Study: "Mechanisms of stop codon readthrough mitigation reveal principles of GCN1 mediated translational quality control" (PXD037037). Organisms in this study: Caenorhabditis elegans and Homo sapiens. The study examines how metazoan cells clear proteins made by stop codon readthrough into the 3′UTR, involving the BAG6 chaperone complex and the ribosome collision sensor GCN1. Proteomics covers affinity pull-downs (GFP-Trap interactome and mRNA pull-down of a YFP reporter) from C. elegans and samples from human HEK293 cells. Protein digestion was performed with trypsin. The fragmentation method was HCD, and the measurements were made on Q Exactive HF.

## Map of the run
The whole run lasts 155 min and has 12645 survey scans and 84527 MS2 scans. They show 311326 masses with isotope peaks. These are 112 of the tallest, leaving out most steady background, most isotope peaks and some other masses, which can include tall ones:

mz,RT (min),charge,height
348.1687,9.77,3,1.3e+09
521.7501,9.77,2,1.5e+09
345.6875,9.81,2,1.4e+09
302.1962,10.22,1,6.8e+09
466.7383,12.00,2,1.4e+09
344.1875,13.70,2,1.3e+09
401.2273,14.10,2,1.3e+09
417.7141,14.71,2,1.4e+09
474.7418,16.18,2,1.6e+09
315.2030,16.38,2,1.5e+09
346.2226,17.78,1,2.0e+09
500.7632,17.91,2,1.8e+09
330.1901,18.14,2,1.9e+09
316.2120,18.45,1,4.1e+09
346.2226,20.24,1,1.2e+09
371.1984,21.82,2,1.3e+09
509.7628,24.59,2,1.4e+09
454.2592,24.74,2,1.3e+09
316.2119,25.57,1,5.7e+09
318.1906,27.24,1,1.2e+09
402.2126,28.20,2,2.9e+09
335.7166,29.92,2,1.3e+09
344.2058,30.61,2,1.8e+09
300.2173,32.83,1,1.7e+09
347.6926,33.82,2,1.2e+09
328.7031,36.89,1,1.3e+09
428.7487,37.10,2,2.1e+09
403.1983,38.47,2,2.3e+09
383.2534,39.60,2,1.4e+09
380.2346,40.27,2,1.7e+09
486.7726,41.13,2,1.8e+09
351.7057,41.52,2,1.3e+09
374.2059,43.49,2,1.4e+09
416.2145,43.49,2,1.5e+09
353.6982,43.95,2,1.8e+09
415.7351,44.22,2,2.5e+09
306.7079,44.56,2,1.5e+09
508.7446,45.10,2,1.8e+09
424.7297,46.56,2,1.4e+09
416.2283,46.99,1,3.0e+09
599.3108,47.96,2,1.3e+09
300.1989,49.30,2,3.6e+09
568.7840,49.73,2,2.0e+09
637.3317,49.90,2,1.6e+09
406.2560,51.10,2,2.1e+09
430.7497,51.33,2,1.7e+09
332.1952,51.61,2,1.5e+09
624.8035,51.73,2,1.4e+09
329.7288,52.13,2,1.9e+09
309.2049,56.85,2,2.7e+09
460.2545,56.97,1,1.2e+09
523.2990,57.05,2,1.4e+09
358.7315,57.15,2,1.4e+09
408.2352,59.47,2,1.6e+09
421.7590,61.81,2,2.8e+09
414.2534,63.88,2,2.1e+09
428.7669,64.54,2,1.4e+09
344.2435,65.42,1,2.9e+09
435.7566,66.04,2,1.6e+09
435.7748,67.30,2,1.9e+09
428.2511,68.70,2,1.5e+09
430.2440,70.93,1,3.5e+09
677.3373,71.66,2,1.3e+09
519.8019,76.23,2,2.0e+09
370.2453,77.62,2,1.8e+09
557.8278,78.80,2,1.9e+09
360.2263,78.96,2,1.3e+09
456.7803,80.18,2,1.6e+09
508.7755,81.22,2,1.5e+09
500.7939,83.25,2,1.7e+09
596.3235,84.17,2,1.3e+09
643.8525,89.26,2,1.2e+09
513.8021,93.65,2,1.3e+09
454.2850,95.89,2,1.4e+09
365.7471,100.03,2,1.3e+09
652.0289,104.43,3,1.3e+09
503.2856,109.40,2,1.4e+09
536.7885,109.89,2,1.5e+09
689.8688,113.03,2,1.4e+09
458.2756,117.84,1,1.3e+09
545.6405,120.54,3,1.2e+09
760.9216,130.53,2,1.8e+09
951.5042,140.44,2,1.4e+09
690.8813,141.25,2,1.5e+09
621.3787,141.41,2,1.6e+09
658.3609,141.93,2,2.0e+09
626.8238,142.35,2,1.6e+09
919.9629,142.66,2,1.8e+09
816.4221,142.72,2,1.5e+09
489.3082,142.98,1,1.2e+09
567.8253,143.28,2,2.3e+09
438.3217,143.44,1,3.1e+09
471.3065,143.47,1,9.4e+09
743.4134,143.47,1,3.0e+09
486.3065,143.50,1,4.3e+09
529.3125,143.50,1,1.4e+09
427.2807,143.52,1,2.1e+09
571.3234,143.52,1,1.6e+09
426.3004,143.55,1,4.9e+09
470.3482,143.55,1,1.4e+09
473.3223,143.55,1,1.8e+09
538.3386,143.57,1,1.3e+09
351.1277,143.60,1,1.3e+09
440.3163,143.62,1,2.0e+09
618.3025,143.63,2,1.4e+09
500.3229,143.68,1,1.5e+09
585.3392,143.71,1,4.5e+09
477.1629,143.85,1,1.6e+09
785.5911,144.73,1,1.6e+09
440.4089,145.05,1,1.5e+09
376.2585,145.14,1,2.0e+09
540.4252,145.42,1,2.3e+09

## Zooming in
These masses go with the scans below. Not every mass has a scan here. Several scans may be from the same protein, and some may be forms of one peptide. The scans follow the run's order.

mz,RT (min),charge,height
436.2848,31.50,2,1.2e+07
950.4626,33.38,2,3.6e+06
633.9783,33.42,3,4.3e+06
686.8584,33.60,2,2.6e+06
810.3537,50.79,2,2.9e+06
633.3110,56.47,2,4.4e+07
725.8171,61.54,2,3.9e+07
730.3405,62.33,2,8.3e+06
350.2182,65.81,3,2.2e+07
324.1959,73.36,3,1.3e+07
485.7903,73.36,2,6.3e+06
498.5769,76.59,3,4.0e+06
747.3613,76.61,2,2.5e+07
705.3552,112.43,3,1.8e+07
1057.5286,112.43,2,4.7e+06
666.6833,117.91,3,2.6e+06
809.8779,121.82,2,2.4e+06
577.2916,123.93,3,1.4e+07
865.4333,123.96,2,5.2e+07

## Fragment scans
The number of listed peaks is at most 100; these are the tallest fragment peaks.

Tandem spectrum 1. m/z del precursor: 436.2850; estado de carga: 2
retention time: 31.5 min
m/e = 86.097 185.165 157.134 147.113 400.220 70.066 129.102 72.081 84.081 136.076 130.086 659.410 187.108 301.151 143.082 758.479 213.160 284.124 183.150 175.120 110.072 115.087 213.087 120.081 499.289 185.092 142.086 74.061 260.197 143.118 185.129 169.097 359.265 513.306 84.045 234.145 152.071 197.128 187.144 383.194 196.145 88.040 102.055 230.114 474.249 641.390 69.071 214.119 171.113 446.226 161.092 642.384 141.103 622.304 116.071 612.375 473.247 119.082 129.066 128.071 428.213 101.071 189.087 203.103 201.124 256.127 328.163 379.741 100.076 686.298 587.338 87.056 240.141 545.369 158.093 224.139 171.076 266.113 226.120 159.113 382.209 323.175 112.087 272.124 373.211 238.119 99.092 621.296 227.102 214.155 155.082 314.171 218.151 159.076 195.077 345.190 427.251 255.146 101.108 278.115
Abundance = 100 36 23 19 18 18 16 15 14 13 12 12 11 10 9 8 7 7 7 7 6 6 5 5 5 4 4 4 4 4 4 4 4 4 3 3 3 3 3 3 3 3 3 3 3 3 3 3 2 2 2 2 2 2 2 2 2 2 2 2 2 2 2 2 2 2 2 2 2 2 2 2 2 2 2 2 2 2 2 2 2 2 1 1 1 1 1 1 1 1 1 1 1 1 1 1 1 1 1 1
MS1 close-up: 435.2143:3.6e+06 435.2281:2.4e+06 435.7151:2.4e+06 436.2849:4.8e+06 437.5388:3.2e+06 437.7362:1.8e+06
Top candidate: IVNK[Carboxymethyl]VIK
Match probability: 0.75
Alternatives: none found
Fragment assignments: 86.097 [immonium L/I]; 185.165 [a2]; 147.113 [y1]; 400.220 [int VNK[Carboxymethyl]]; 129.102 [y1-H2O]; 72.081 [immonium V]; 84.081 [immonium K-NH3]; 130.086 [y1-NH3]; 659.410 [y5]; 301.151 [int NK[Carboxymethyl]]; 758.479 [y6]; 213.160 [b2]; 499.289 [int VNK[Carboxymethyl]V]; 260.197 [y2]; 359.265 [y3]; 513.306 [b4]; 214.119 [int VN]; 642.384 [y5-NH3]; 612.375 [b5]; 379.741 [y6++]; 87.056 [immonium N]; 545.369 [y4]; 101.108 [immonium K]

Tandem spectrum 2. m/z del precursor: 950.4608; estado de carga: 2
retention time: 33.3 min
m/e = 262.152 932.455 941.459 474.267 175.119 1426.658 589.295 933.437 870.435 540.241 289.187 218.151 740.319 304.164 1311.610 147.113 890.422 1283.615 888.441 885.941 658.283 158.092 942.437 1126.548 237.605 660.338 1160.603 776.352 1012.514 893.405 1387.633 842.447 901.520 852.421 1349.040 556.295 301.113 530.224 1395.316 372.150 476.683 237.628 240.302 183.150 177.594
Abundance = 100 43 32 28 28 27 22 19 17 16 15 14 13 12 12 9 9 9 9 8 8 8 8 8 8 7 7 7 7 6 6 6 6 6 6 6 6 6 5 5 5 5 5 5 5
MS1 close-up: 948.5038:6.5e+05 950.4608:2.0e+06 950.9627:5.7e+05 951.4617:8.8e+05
Top candidate: EERDQVLAANNAN[Deamidated]GQAAK
Match probability: 0.99
Alternatives: none found
Fragment assignments: 941.459 [b8]; 474.267 [y5]; 1426.658 [b13]; 589.295 [y6]; 870.435 [b7]; 289.187 [y3]; 218.151 [y2]; 740.319 [b6-NH3]; 1311.610 [b12]; 147.113 [y1]; 885.941 [y17++]; 658.283 [b5]; 942.437 [y10-NH3]; 1126.548 [b10]; 660.338 [y7]; 1012.514 [b9]; 852.421 [b7-H2O]; 301.113 [int NAN[Deamidated]]; 530.224 [b4]; 372.150 [int AN[Deamidated]GQ]

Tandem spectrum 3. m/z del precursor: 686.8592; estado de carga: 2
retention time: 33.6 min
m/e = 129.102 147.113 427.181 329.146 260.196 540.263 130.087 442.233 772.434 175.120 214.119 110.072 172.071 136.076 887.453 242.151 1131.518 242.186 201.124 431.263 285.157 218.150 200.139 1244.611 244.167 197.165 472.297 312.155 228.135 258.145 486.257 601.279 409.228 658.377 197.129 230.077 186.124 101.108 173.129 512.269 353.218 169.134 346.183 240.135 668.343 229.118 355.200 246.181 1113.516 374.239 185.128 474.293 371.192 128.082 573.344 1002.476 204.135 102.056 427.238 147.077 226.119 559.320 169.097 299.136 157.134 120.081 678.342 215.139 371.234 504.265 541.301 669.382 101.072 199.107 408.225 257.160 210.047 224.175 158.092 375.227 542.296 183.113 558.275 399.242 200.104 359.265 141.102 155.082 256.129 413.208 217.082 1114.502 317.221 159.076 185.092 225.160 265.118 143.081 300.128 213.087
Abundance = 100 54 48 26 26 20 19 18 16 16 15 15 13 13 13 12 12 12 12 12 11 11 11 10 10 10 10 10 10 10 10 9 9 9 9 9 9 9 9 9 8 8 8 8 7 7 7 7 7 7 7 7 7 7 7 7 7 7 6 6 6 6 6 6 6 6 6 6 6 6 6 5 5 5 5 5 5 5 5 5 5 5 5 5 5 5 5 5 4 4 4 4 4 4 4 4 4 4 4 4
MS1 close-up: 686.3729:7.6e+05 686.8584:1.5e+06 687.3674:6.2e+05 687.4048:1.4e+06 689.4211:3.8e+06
Top candidate: KLEDN[Deamidated]NVQGNLK
Match probability: 0.98
Alternatives: none found
Fragment assignments: 129.102 [y1-H2O]; 147.113 [y1]; 329.146 [int N[Deamidated]NV]; 260.196 [y2]; 130.087 [y1-NH3]; 772.434 [y7]; 887.453 [y8]; 1131.518 [y10]; 242.186 [b2]; 431.263 [y4]; 285.157 [int VQG]; 1244.611 [y11]; 486.257 [b4]; 601.279 [b5]; 658.377 [y6]; 101.108 [a1]; 353.218 [b3-H2O]; 1113.516 [b10]; 374.239 [y3]; 1002.476 [y9]; 102.056 [immonium E]; 559.320 [y5]; 678.342 [prec-NH3++]; 371.234 [b3]; 101.072 [immonium Q]; 224.175 [b2-H2O]; 542.296 [y5-NH3]; 1114.502 [y10-NH3]; 225.160 [b2-NH3]; 300.128 [int QGN]

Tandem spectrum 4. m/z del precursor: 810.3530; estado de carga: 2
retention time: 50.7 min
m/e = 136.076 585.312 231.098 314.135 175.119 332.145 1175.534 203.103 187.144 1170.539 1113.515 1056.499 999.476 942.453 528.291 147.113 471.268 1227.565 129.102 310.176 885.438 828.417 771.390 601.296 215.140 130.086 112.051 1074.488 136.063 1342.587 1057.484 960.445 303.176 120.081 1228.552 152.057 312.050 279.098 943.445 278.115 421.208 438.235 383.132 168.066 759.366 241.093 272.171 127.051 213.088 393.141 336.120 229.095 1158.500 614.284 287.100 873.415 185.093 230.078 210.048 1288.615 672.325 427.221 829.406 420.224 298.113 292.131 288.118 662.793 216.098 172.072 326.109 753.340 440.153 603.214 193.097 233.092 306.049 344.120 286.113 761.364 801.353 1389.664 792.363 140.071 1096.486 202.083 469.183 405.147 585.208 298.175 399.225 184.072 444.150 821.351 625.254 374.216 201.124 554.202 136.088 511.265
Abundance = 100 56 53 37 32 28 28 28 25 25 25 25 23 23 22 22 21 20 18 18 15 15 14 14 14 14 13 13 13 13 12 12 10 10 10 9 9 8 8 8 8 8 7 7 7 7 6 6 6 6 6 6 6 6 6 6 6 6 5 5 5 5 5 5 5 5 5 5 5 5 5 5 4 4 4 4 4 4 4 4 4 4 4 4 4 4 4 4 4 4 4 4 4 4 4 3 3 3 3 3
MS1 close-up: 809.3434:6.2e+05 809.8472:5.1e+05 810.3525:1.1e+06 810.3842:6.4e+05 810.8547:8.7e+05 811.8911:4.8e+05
Top candidate: GGYN[Deamidated]GGGGGGGGWGGPAQR
Match probability: 0.99
Alternatives: none found
Fragment assignments: 136.076 [immonium Y]; 585.312 [y6]; 175.119 [y1]; 1170.539 [y14]; 1113.515 [y13]; 1056.499 [y12]; 999.476 [y11]; 942.453 [y10]; 528.291 [y5]; 471.268 [y4]; 1227.565 [y15]; 885.438 [y9]; 828.417 [y8]; 771.390 [y7]; 1342.587 [y16]; 303.176 [y2]; 279.098 [int YN[Deamidated]]; 278.115 [b3]; 393.141 [b4]; 336.120 [int GYN[Deamidated]]; 229.095 [int GGGG]; 614.284 [y15++]; 287.100 [int N[Deamidated]GGG]; 230.078 [int N[Deamidated]GG]; 172.072 [int GGG]; 753.340 [y17++]; 603.214 [b8-H2O]; 801.353 [prec-H2O++]; 1096.486 [y13-NH3]; 374.216 [y3]; 511.265 [y5-NH3]

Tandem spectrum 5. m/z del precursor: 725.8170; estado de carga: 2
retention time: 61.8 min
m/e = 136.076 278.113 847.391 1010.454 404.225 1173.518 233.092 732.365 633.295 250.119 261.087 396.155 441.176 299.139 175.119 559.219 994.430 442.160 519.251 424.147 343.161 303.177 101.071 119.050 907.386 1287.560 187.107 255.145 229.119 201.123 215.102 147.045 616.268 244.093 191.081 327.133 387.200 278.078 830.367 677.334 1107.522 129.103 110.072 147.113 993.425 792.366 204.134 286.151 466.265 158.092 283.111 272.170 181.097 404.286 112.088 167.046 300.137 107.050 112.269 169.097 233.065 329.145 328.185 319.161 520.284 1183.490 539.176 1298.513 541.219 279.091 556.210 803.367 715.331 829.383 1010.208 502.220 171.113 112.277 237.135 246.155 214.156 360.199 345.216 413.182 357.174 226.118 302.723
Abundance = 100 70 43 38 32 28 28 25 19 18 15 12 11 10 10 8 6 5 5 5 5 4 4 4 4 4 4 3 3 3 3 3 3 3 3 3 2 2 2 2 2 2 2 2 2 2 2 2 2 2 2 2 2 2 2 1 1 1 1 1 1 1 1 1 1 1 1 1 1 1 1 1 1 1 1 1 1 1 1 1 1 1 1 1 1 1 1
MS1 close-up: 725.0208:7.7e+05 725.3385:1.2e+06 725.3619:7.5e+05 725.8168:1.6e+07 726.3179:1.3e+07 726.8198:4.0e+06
Top candidate: YNYYDVNDTGAR
Match probability: 0.99
Alternatives: none found
Fragment assignments: 136.076 [immonium Y]; 278.113 [b2]; 847.391 [y8]; 1010.454 [y9]; 404.225 [y4]; 1173.518 [y10]; 732.365 [y7]; 633.295 [y6]; 250.119 [a2]; 261.087 [b2-NH3]; 441.176 [b3]; 299.139 [int YY-CO]; 175.119 [y1]; 442.160 [int YYD]; 519.251 [y5]; 424.147 [b3-NH3]; 303.177 [y3]; 1287.560 [y11]; 187.107 [int DV-CO]; 215.102 [int DV]; 616.268 [y6-NH3]; 327.133 [int YY]; 387.200 [y4-NH3]; 830.367 [y8-NH3]; 993.425 [y9-NH3]; 286.151 [y3-NH3]; 158.092 [y1-NH3]; 112.088 [immonium R-NH3]; 329.145 [int DVN]; 715.331 [y7-NH3]; 829.383 [y8-H2O]; 246.155 [y2]; 413.182 [a3]

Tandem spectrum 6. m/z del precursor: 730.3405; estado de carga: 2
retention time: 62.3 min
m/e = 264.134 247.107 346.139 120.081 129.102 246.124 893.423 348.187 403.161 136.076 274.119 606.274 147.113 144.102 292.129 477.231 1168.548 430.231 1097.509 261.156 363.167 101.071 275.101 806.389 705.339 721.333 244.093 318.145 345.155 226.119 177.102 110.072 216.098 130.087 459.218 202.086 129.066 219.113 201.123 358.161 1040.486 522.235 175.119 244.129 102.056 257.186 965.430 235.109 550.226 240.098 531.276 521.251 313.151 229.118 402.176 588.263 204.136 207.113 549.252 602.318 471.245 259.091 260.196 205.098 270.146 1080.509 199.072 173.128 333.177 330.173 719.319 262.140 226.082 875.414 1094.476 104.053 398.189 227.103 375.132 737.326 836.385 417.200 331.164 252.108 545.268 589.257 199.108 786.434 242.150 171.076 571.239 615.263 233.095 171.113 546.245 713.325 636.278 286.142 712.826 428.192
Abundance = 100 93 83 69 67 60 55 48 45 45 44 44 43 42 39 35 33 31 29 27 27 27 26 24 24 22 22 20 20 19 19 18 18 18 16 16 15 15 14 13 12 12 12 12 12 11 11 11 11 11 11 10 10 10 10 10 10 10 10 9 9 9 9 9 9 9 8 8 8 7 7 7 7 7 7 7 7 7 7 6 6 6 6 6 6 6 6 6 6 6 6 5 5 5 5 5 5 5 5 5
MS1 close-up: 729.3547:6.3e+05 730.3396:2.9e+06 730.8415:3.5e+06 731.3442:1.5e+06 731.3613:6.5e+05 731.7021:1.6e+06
Top candidate: QYAGFSTVEESNK
Match probability: 0.99
Alternatives: none found
Fragment assignments: 264.134 [a2]; 346.139 [b3-NH3]; 120.081 [immonium F]; 129.102 [y1-H2O]; 893.423 [y8]; 348.187 [y3]; 403.161 [b4-NH3]; 136.076 [immonium Y]; 274.119 [b2-H2O]; 606.274 [y5]; 147.113 [y1]; 292.129 [b2]; 477.231 [y4]; 1168.548 [y11]; 1097.509 [y10]; 261.156 [y2]; 363.167 [b3]; 101.071 [a1]; 275.101 [b2-NH3]; 806.389 [y7]; 705.339 [y6]; 721.333 [prec-H2O++]; 345.155 [b3-H2O]; 177.102 [int GF-CO]; 130.087 [y1-NH3]; 459.218 [y4-H2O]; 129.066 [int AG]; 201.123 [int TV]; 358.161 [int VEE]; 1040.486 [y9]; 244.129 [y2-NH3]; 102.056 [immonium E]; 965.430 [b9-H2O]; 235.109 [int YA]; 550.226 [b5-NH3]; 229.118 [int VE]; 402.176 [b4-H2O]; 588.263 [y5-H2O]; 207.113 [int YA-CO]; 259.091 [int EE]; 205.098 [int GF]; 173.128 [int TV-CO]; 330.173 [y3-H2O]; 875.414 [y8-H2O]; 1094.476 [b10-H2O]; 737.326 [b7-H2O]; 836.385 [b8-H2O]; 417.200 [int STVE]; 331.164 [y3-NH3]; 636.278 [b6-H2O]

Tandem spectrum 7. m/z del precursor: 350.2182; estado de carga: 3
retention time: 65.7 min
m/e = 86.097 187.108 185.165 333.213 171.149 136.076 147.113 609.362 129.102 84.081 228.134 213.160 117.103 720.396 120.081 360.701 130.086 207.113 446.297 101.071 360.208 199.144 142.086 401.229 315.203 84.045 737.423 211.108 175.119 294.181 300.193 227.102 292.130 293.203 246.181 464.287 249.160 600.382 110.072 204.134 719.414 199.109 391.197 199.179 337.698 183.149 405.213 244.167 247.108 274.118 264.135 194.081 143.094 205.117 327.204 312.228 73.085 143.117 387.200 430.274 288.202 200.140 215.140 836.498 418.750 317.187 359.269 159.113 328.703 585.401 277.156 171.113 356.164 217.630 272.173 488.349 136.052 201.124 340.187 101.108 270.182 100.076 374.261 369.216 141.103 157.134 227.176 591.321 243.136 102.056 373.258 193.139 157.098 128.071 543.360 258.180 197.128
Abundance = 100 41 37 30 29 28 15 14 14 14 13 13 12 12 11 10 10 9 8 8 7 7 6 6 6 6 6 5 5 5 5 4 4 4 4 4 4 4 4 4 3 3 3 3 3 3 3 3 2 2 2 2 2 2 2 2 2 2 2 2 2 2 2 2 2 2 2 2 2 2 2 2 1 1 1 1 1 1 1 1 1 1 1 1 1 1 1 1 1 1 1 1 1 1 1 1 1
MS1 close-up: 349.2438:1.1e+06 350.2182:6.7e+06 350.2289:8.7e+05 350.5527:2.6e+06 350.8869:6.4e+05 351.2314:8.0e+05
Top candidate: LVVQYIK[Carboxymethyl]K
Match probability: 0.75
Alternatives: none found
Fragment assignments: 86.097 [immonium L/I]; 185.165 [a2]; 333.213 [y2]; 171.149 [int VV-CO]; 136.076 [immonium Y]; 147.113 [y1]; 609.362 [y4]; 129.102 [y1-H2O]; 84.081 [immonium K-NH3]; 228.134 [int VQ]; 213.160 [b2]; 720.396 [y5-NH3]; 360.701 [y5-NH3++]; 130.086 [y1-NH3]; 446.297 [y3]; 101.071 [immonium Q]; 199.144 [int VV]; 315.203 [y2-H2O]; 84.045 [immonium Q-NH3]; 737.423 [y5]; 300.193 [int IK[Carboxymethyl]]; 292.130 [int QY]; 249.160 [int YI-CO]; 391.197 [int VQY]; 405.213 [int QYI]; 264.135 [int QY-CO]; 327.204 [int VVQ]; 312.228 [b3]; 200.140 [int VQ-CO]; 215.140 [y3-NH3++]; 836.498 [y6]; 418.750 [y6++]; 277.156 [int YI]; 101.108 [immonium K]; 369.216 [y5++]

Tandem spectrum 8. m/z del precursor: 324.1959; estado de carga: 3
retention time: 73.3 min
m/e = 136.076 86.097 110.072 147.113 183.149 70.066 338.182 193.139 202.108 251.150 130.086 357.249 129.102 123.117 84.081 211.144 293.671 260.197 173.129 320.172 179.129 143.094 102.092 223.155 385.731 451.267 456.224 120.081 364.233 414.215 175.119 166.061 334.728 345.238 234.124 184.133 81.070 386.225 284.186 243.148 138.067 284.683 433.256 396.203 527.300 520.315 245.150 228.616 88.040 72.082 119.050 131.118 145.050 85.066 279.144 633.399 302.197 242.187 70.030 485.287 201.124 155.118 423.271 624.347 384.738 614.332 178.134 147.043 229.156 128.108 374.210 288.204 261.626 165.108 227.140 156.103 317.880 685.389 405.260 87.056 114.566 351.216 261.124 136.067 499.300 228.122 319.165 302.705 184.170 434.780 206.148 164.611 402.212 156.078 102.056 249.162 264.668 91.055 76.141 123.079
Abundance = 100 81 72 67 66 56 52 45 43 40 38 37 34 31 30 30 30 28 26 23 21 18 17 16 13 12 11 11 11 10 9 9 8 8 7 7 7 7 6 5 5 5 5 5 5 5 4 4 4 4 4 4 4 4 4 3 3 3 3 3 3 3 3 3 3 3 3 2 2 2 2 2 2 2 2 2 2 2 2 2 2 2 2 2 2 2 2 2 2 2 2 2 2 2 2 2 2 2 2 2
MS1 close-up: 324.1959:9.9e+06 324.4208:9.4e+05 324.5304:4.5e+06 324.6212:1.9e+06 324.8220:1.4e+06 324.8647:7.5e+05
Top candidate: SLHLYPIK
Match probability: 0.99
Alternatives: none found
Fragment assignments: 136.076 [immonium Y]; 86.097 [immonium L/I]; 110.072 [immonium H]; 147.113 [y1]; 183.149 [int PI-CO]; 70.066 [immonium P]; 338.182 [b3]; 251.150 [int LH]; 130.086 [y1-NH3]; 357.249 [y3]; 129.102 [y1-H2O]; 84.081 [immonium K-NH3]; 211.144 [int PI]; 260.197 [y2]; 173.129 [a2]; 320.172 [b3-H2O]; 179.129 [y3++]; 223.155 [int LH-CO]; 385.731 [y6++]; 451.267 [b4]; 364.233 [int LHL]; 414.215 [int HLY]; 433.256 [b4-H2O]; 527.300 [int LHLY]; 520.315 [y4]; 633.399 [y5]; 242.187 [y2-H2O]; 201.124 [b2]; 423.271 [a4]; 614.332 [b5]; 374.210 [int LYP]; 261.124 [int YP]

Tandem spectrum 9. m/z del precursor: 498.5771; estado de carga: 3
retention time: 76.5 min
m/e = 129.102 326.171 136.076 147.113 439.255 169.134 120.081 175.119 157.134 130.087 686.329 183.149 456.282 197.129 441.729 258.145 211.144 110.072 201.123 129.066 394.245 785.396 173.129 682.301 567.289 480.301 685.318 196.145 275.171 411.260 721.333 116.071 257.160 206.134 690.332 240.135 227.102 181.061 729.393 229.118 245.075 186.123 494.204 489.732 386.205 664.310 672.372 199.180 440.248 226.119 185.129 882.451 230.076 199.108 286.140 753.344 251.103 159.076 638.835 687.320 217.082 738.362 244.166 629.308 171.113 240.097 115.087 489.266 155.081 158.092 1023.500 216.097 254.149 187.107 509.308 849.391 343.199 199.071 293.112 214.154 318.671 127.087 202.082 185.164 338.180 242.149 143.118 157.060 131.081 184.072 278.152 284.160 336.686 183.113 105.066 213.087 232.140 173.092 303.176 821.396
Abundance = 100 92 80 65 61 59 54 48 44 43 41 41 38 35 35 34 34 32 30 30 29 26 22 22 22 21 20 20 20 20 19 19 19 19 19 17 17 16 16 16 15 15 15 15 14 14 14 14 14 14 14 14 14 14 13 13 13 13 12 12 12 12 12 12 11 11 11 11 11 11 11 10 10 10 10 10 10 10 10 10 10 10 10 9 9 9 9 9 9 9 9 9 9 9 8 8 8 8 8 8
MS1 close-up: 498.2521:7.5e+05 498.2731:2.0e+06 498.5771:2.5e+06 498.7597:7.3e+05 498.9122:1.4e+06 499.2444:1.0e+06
Top candidate: NDLQGYINTHYR
Match probability: 0.90
Alternatives: none found
Fragment assignments: 136.076 [immonium Y]; 175.119 [y1]; 110.072 [immonium H]; 785.396 [y6-H2O]; 690.332 [y5]; 230.076 [b2]; 158.092 [y1-NH3]; 1023.500 [y8]; 202.082 [a2]; 338.180 [y2]

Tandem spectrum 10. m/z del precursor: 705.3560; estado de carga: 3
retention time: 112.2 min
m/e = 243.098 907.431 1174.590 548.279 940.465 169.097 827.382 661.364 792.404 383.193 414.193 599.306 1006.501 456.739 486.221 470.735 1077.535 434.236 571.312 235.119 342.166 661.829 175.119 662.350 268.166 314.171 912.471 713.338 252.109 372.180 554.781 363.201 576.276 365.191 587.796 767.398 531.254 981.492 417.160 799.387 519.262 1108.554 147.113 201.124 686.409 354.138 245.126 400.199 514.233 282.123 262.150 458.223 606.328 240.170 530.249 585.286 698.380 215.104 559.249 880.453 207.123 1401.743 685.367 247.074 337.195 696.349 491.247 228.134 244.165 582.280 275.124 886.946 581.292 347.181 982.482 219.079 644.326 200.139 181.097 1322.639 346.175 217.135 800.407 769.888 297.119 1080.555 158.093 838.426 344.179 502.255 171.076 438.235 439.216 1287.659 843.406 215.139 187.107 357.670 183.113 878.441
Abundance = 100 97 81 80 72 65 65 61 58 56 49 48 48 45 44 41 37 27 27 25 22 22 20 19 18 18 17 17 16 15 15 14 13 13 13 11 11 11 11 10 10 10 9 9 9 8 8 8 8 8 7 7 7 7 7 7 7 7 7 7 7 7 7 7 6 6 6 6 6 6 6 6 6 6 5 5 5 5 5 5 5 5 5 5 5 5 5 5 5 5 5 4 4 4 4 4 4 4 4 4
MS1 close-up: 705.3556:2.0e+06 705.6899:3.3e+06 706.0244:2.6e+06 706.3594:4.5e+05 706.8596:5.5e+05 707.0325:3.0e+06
Top candidate: [Acetyl]-AEVPHHNIPAVDMLNATSR
Match probability: 0.99
Alternatives: none found
Fragment assignments: 243.098 [b2]; 907.431 [y8]; 1174.590 [y11]; 548.279 [y5]; 940.465 [b8]; 169.097 [int PA]; 827.382 [b7]; 661.364 [y6]; 792.404 [y7]; 383.193 [int PAVD]; 414.193 [b7++]; 599.306 [int PHHNI]; 1006.501 [y9]; 486.221 [int PHHN]; 470.735 [b8++]; 1077.535 [y10]; 434.236 [y4]; 235.119 [int PH]; 342.166 [b3]; 661.829 [b12++]; 175.119 [y1]; 268.166 [int PAV]; 314.171 [a3]; 912.471 [a8]; 713.338 [b6]; 252.109 [int HN]; 372.180 [int PHH]; 554.781 [b10++]; 363.201 [y3]; 576.276 [b5]; 365.191 [int HNI]; 587.796 [y11++]; 531.254 [y5-NH3]; 799.387 [a7]; 519.262 [b9++]; 1108.554 [b10]; 245.126 [y2-NH3]; 514.233 [int PAVDM]; 262.150 [y2]; 215.104 [a2]; 207.123 [int PH-CO]; 247.074 [int DM]; 228.134 [int NI]; 275.124 [int HH]; 886.946 [y16++]; 219.079 [int DM-CO]; 200.139 [int NI-CO]; 1322.639 [b12]; 346.175 [y3-NH3]; 769.888 [y14++]; 1080.555 [a10]; 158.093 [y1-NH3]; 838.426 [y15++]; 502.255 [int HHNI]; 439.216 [b4]; 878.441 [y16-NH3++]

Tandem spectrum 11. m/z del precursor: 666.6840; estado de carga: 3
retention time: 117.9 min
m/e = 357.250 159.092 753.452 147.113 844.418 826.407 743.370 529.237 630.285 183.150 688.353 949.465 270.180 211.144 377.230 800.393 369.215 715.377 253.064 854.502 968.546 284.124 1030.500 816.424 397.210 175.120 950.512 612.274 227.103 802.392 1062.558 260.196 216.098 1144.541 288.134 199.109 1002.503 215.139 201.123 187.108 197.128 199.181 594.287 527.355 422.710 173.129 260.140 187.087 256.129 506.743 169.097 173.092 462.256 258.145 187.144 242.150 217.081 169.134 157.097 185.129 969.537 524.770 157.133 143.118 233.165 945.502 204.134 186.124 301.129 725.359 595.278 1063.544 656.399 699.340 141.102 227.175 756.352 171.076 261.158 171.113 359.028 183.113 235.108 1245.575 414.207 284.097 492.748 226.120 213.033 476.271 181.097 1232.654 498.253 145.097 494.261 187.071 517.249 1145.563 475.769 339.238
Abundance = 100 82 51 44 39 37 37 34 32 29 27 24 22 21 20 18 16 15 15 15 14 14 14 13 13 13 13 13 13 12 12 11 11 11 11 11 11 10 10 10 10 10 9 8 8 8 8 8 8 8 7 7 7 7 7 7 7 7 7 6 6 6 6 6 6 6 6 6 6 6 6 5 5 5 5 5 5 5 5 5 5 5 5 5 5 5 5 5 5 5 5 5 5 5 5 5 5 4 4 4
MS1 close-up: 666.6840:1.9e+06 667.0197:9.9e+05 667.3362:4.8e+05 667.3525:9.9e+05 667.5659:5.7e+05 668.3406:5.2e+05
Top candidate: GREADTLTWNTPEGIPIK
Match probability: 0.99
Alternatives: none found
Fragment assignments: 357.250 [y3]; 159.092 [immonium W]; 753.452 [y7]; 147.113 [y1]; 844.418 [b8]; 826.407 [b8-H2O]; 743.370 [b7]; 529.237 [b5]; 630.285 [b6]; 183.150 [int IP-CO]; 211.144 [int IP]; 377.230 [y7++]; 715.377 [a7]; 854.502 [y8]; 968.546 [y9]; 284.124 [int PEG]; 1030.500 [b9]; 816.424 [a8]; 397.210 [int PEGI]; 612.274 [b6-H2O]; 227.103 [int PE]; 260.196 [y2]; 216.098 [int NT]; 1144.541 [b10]; 288.134 [int TW]; 199.109 [int TP]; 1002.503 [a9]; 215.139 [int TL]; 197.128 [int TL-H2O]; 527.355 [y5]; 422.710 [b8++]; 260.140 [int TW-CO]; 506.743 [b9-H2O++]; 187.144 [int TL-CO]; 217.081 [int DT]; 143.118 [int GI-CO]; 301.129 [int WN]; 725.359 [b7-H2O]; 656.399 [y6]; 171.113 [int GI]; 414.207 [b4]; 476.271 [y9-H2O++ isotope]; 181.097 [int TP-H2O]; 494.261 [int PEGIP]; 187.071 [int AD]; 475.769 [y9-H2O++]; 339.238 [y3-H2O]

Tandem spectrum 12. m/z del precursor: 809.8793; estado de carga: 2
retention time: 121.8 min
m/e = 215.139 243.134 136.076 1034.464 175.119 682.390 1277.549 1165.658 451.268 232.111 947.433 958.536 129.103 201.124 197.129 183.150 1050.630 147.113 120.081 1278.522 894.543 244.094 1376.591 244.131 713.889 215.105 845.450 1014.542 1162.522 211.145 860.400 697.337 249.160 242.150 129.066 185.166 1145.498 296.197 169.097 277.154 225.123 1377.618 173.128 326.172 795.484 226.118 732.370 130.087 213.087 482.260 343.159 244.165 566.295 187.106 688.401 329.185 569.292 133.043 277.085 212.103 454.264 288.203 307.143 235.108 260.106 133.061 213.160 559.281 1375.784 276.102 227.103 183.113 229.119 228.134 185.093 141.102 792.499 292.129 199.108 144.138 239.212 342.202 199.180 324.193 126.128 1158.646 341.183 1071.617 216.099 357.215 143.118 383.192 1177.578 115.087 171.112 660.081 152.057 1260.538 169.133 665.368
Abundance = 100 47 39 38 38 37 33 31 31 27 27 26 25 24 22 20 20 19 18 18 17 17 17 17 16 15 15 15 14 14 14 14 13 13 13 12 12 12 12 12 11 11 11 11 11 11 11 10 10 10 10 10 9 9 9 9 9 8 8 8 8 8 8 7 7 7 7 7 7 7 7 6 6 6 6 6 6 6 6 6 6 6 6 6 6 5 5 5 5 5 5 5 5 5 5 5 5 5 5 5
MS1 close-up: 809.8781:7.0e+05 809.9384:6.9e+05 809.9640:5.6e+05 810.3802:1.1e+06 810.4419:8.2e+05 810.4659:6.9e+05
Top candidate: EIVDQSSYMDYLR
Match probability: 0.99
Alternatives: none found
Fragment assignments: 215.139 [a2]; 243.134 [b2]; 136.076 [immonium Y]; 1034.464 [y8]; 175.119 [y1]; 1277.549 [y10]; 451.268 [y3]; 947.433 [y7]; 1162.522 [y9]; 860.400 [y6]; 697.337 [y5]; 1145.498 [y9-NH3]; 225.123 [b2-H2O]; 343.159 [int VDQ]; 566.295 [y4]; 288.203 [y2]; 342.202 [b3]; 324.193 [b3-H2O]

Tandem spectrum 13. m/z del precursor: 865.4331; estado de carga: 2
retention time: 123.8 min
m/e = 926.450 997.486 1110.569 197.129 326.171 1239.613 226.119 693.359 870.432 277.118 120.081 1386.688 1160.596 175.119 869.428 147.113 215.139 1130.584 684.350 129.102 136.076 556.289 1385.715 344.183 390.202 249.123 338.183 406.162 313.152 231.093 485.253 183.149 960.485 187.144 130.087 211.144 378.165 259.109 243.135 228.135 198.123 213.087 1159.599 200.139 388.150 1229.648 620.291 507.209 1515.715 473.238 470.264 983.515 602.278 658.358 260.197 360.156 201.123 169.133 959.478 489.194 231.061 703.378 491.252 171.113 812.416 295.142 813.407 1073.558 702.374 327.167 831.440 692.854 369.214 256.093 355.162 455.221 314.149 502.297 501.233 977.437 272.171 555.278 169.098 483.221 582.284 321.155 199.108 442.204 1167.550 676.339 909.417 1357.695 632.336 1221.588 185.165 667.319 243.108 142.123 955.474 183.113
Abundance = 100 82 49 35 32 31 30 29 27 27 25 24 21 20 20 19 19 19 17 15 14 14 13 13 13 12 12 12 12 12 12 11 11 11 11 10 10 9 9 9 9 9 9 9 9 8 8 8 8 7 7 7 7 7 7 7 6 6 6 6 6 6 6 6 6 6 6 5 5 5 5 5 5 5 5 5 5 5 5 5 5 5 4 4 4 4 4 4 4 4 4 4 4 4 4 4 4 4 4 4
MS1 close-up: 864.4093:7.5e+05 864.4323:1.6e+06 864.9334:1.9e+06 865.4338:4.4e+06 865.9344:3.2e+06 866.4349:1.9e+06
Top candidate: LTEFELAGGQQAFYR
Match probability: 0.99
Alternatives: none found
Fragment assignments: 926.450 [y8]; 997.486 [y9]; 1110.569 [y10]; 197.129 [b2-H2O]; 326.171 [b3-H2O]; 1239.613 [y11]; 277.118 [int EF]; 120.081 [immonium F]; 1386.688 [y12]; 175.119 [y1]; 869.428 [y7]; 215.139 [b2]; 684.350 [y5]; 136.076 [immonium Y]; 556.289 [y4]; 344.183 [b3]; 390.202 [int FEL]; 249.123 [int EF-CO]; 338.183 [y2]; 406.162 [int EFE]; 485.253 [y3]; 187.144 [a2]; 378.165 [int TEF]; 259.109 [int EF-H2O]; 243.135 [int EL]; 388.150 [int EFE-H2O]; 620.291 [b5]; 507.209 [int TEFE]; 1515.715 [y13]; 473.238 [b4-H2O]; 602.278 [b5-H2O]; 360.156 [int TEF-H2O]; 491.252 [b4]; 314.149 [int GQQ]; 321.155 [y2-NH3]; 909.417 [y8-NH3]; 667.319 [y5-NH3]; 243.108 [int GGQ]

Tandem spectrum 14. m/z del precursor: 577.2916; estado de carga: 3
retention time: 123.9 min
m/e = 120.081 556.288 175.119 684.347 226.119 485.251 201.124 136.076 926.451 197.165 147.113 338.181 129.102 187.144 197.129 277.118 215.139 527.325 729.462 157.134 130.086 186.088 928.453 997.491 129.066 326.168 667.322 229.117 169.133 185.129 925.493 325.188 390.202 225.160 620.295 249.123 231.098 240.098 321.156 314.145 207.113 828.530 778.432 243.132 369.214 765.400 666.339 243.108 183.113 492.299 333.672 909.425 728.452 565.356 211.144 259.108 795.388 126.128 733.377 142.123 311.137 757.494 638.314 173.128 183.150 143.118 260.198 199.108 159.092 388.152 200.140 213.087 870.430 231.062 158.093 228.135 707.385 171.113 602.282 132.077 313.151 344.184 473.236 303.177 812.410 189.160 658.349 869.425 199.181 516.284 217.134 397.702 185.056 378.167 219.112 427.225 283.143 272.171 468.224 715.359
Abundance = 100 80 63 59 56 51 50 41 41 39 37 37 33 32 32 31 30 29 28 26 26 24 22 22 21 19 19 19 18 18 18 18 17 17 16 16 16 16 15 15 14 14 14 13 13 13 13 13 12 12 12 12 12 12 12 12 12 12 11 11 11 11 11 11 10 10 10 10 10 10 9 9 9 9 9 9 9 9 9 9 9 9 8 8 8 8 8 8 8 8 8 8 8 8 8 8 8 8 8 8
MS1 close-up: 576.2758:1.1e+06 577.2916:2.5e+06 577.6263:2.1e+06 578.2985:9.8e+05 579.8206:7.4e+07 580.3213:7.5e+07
The same neutral mass as scan 13, at another charge and at about the same time. The peaks in common include that scan's y1, y2, y3, y4, y5, y7, y8 and y9.
Top candidate: LTEFELAGGQQAFYR
Match probability: 0.99
Alternatives: none found
Fragment assignments: 120.081 [immonium F]; 556.288 [y4]; 175.119 [y1]; 684.347 [y5]; 485.251 [y3]; 136.076 [immonium Y]; 926.451 [y8]; 338.181 [y2]; 187.144 [a2]; 197.129 [b2-H2O]; 277.118 [int EF]; 215.139 [b2]; 157.134 [int LA-CO]; 186.088 [int GQ]; 997.491 [y9]; 129.066 [int AG]; 326.168 [b3-H2O]; 667.322 [y5-NH3]; 185.129 [int LA]; 390.202 [int FEL]; 620.295 [b5]; 249.123 [int EF-CO]; 231.098 [int TE]; 321.156 [y2-NH3]; 314.145 [int GQQ]; 243.132 [y3++]; 243.108 [int GGQ]; 909.425 [y8-NH3]; 259.108 [int EF-H2O]; 795.388 [y6-NH3]; 733.377 [b6]; 311.137 [int FY]; 213.087 [int TE-H2O]; 870.430 [y7 isotope]; 158.093 [y1-NH3]; 602.282 [b5-H2O]; 344.184 [b3]; 473.236 [b4-H2O]; 812.410 [y6]; 869.425 [y7]; 378.167 [int TEF]; 219.112 [int AF]; 283.143 [int FY-CO]; 468.224 [y3-NH3]; 715.359 [b6-H2O]

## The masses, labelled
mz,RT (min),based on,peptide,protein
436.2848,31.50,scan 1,IVNK[Carboxymethyl]VIK (uncertain),"rpl-34, if the peptide is right"
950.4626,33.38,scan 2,EERDQVLAANNAN[Deamidated]GQAAK,vha-15
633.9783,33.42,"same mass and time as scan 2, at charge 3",EERDQVLAANNAN[Deamidated]GQAAK,vha-15
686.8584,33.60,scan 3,KLEDN[Deamidated]NVQGNLK,folt-2
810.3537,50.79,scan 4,GGYN[Deamidated]GGGGGGGGWGGPAQR,hrpa-1
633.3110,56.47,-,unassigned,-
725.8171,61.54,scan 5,YNYYDVNDTGAR,nduf-9
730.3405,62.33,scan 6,QYAGFSTVEESNK,mmcm-1 (or a close relative)
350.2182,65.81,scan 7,LVVQYIK[Carboxymethyl]K (uncertain),"rpl-34, if the peptide is right"
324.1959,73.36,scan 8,SLHLYPIK,MOSC domain-containing protein (U4PC34)
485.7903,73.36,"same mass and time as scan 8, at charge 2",SLHLYPIK,MOSC domain-containing protein (U4PC34)
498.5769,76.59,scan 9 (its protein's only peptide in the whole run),NDLQGYINTHYR,mppb-1 (rests on one peptide)
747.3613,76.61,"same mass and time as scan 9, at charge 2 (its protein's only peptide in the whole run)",NDLQGYINTHYR,mppb-1 (rests on one peptide)
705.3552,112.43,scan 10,[Acetyl]-AEVPHHNIPAVDMLNATSR,vha-15
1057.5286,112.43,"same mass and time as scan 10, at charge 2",[Acetyl]-AEVPHHNIPAVDMLNATSR,vha-15
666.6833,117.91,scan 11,GREADTLTWNTPEGIPIK,mmcm-1
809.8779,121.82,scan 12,EIVDQSSYMDYLR,folt-2
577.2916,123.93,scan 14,LTEFELAGGQQAFYR,nduf-9
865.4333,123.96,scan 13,LTEFELAGGQQAFYR,nduf-9

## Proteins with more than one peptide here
- Scans 2 and 10: 2 peptides of Probable V-type proton ATPase subunit H 2 (vha-15, Q22494). These scans cover residues 2-20 and 62-79 of its 470 residues.
- Scans 3 and 12: 2 peptides of Folate-like transporter 2 (folt-2, O45166). These scans cover residues 192-216 of its 424 residues.
- Scans 5, 13 and 14: 2 peptides of NADH dehydrogenase [ubiquinone] 1 alpha subcomplex subunit 9, mitochondrial (nduf-9, Q9N3H3). These scans cover residues 145-156 and 369-383 of its 431 residues.
- Scans 6 and 11: 2 peptides of Probable methylmalonyl-CoA mutase, mitochondrial (mmcm-1, Q23381). These scans cover residues 42-59 and 101-113 of its 744 residues. 1 of the peptides could also come from a close relative.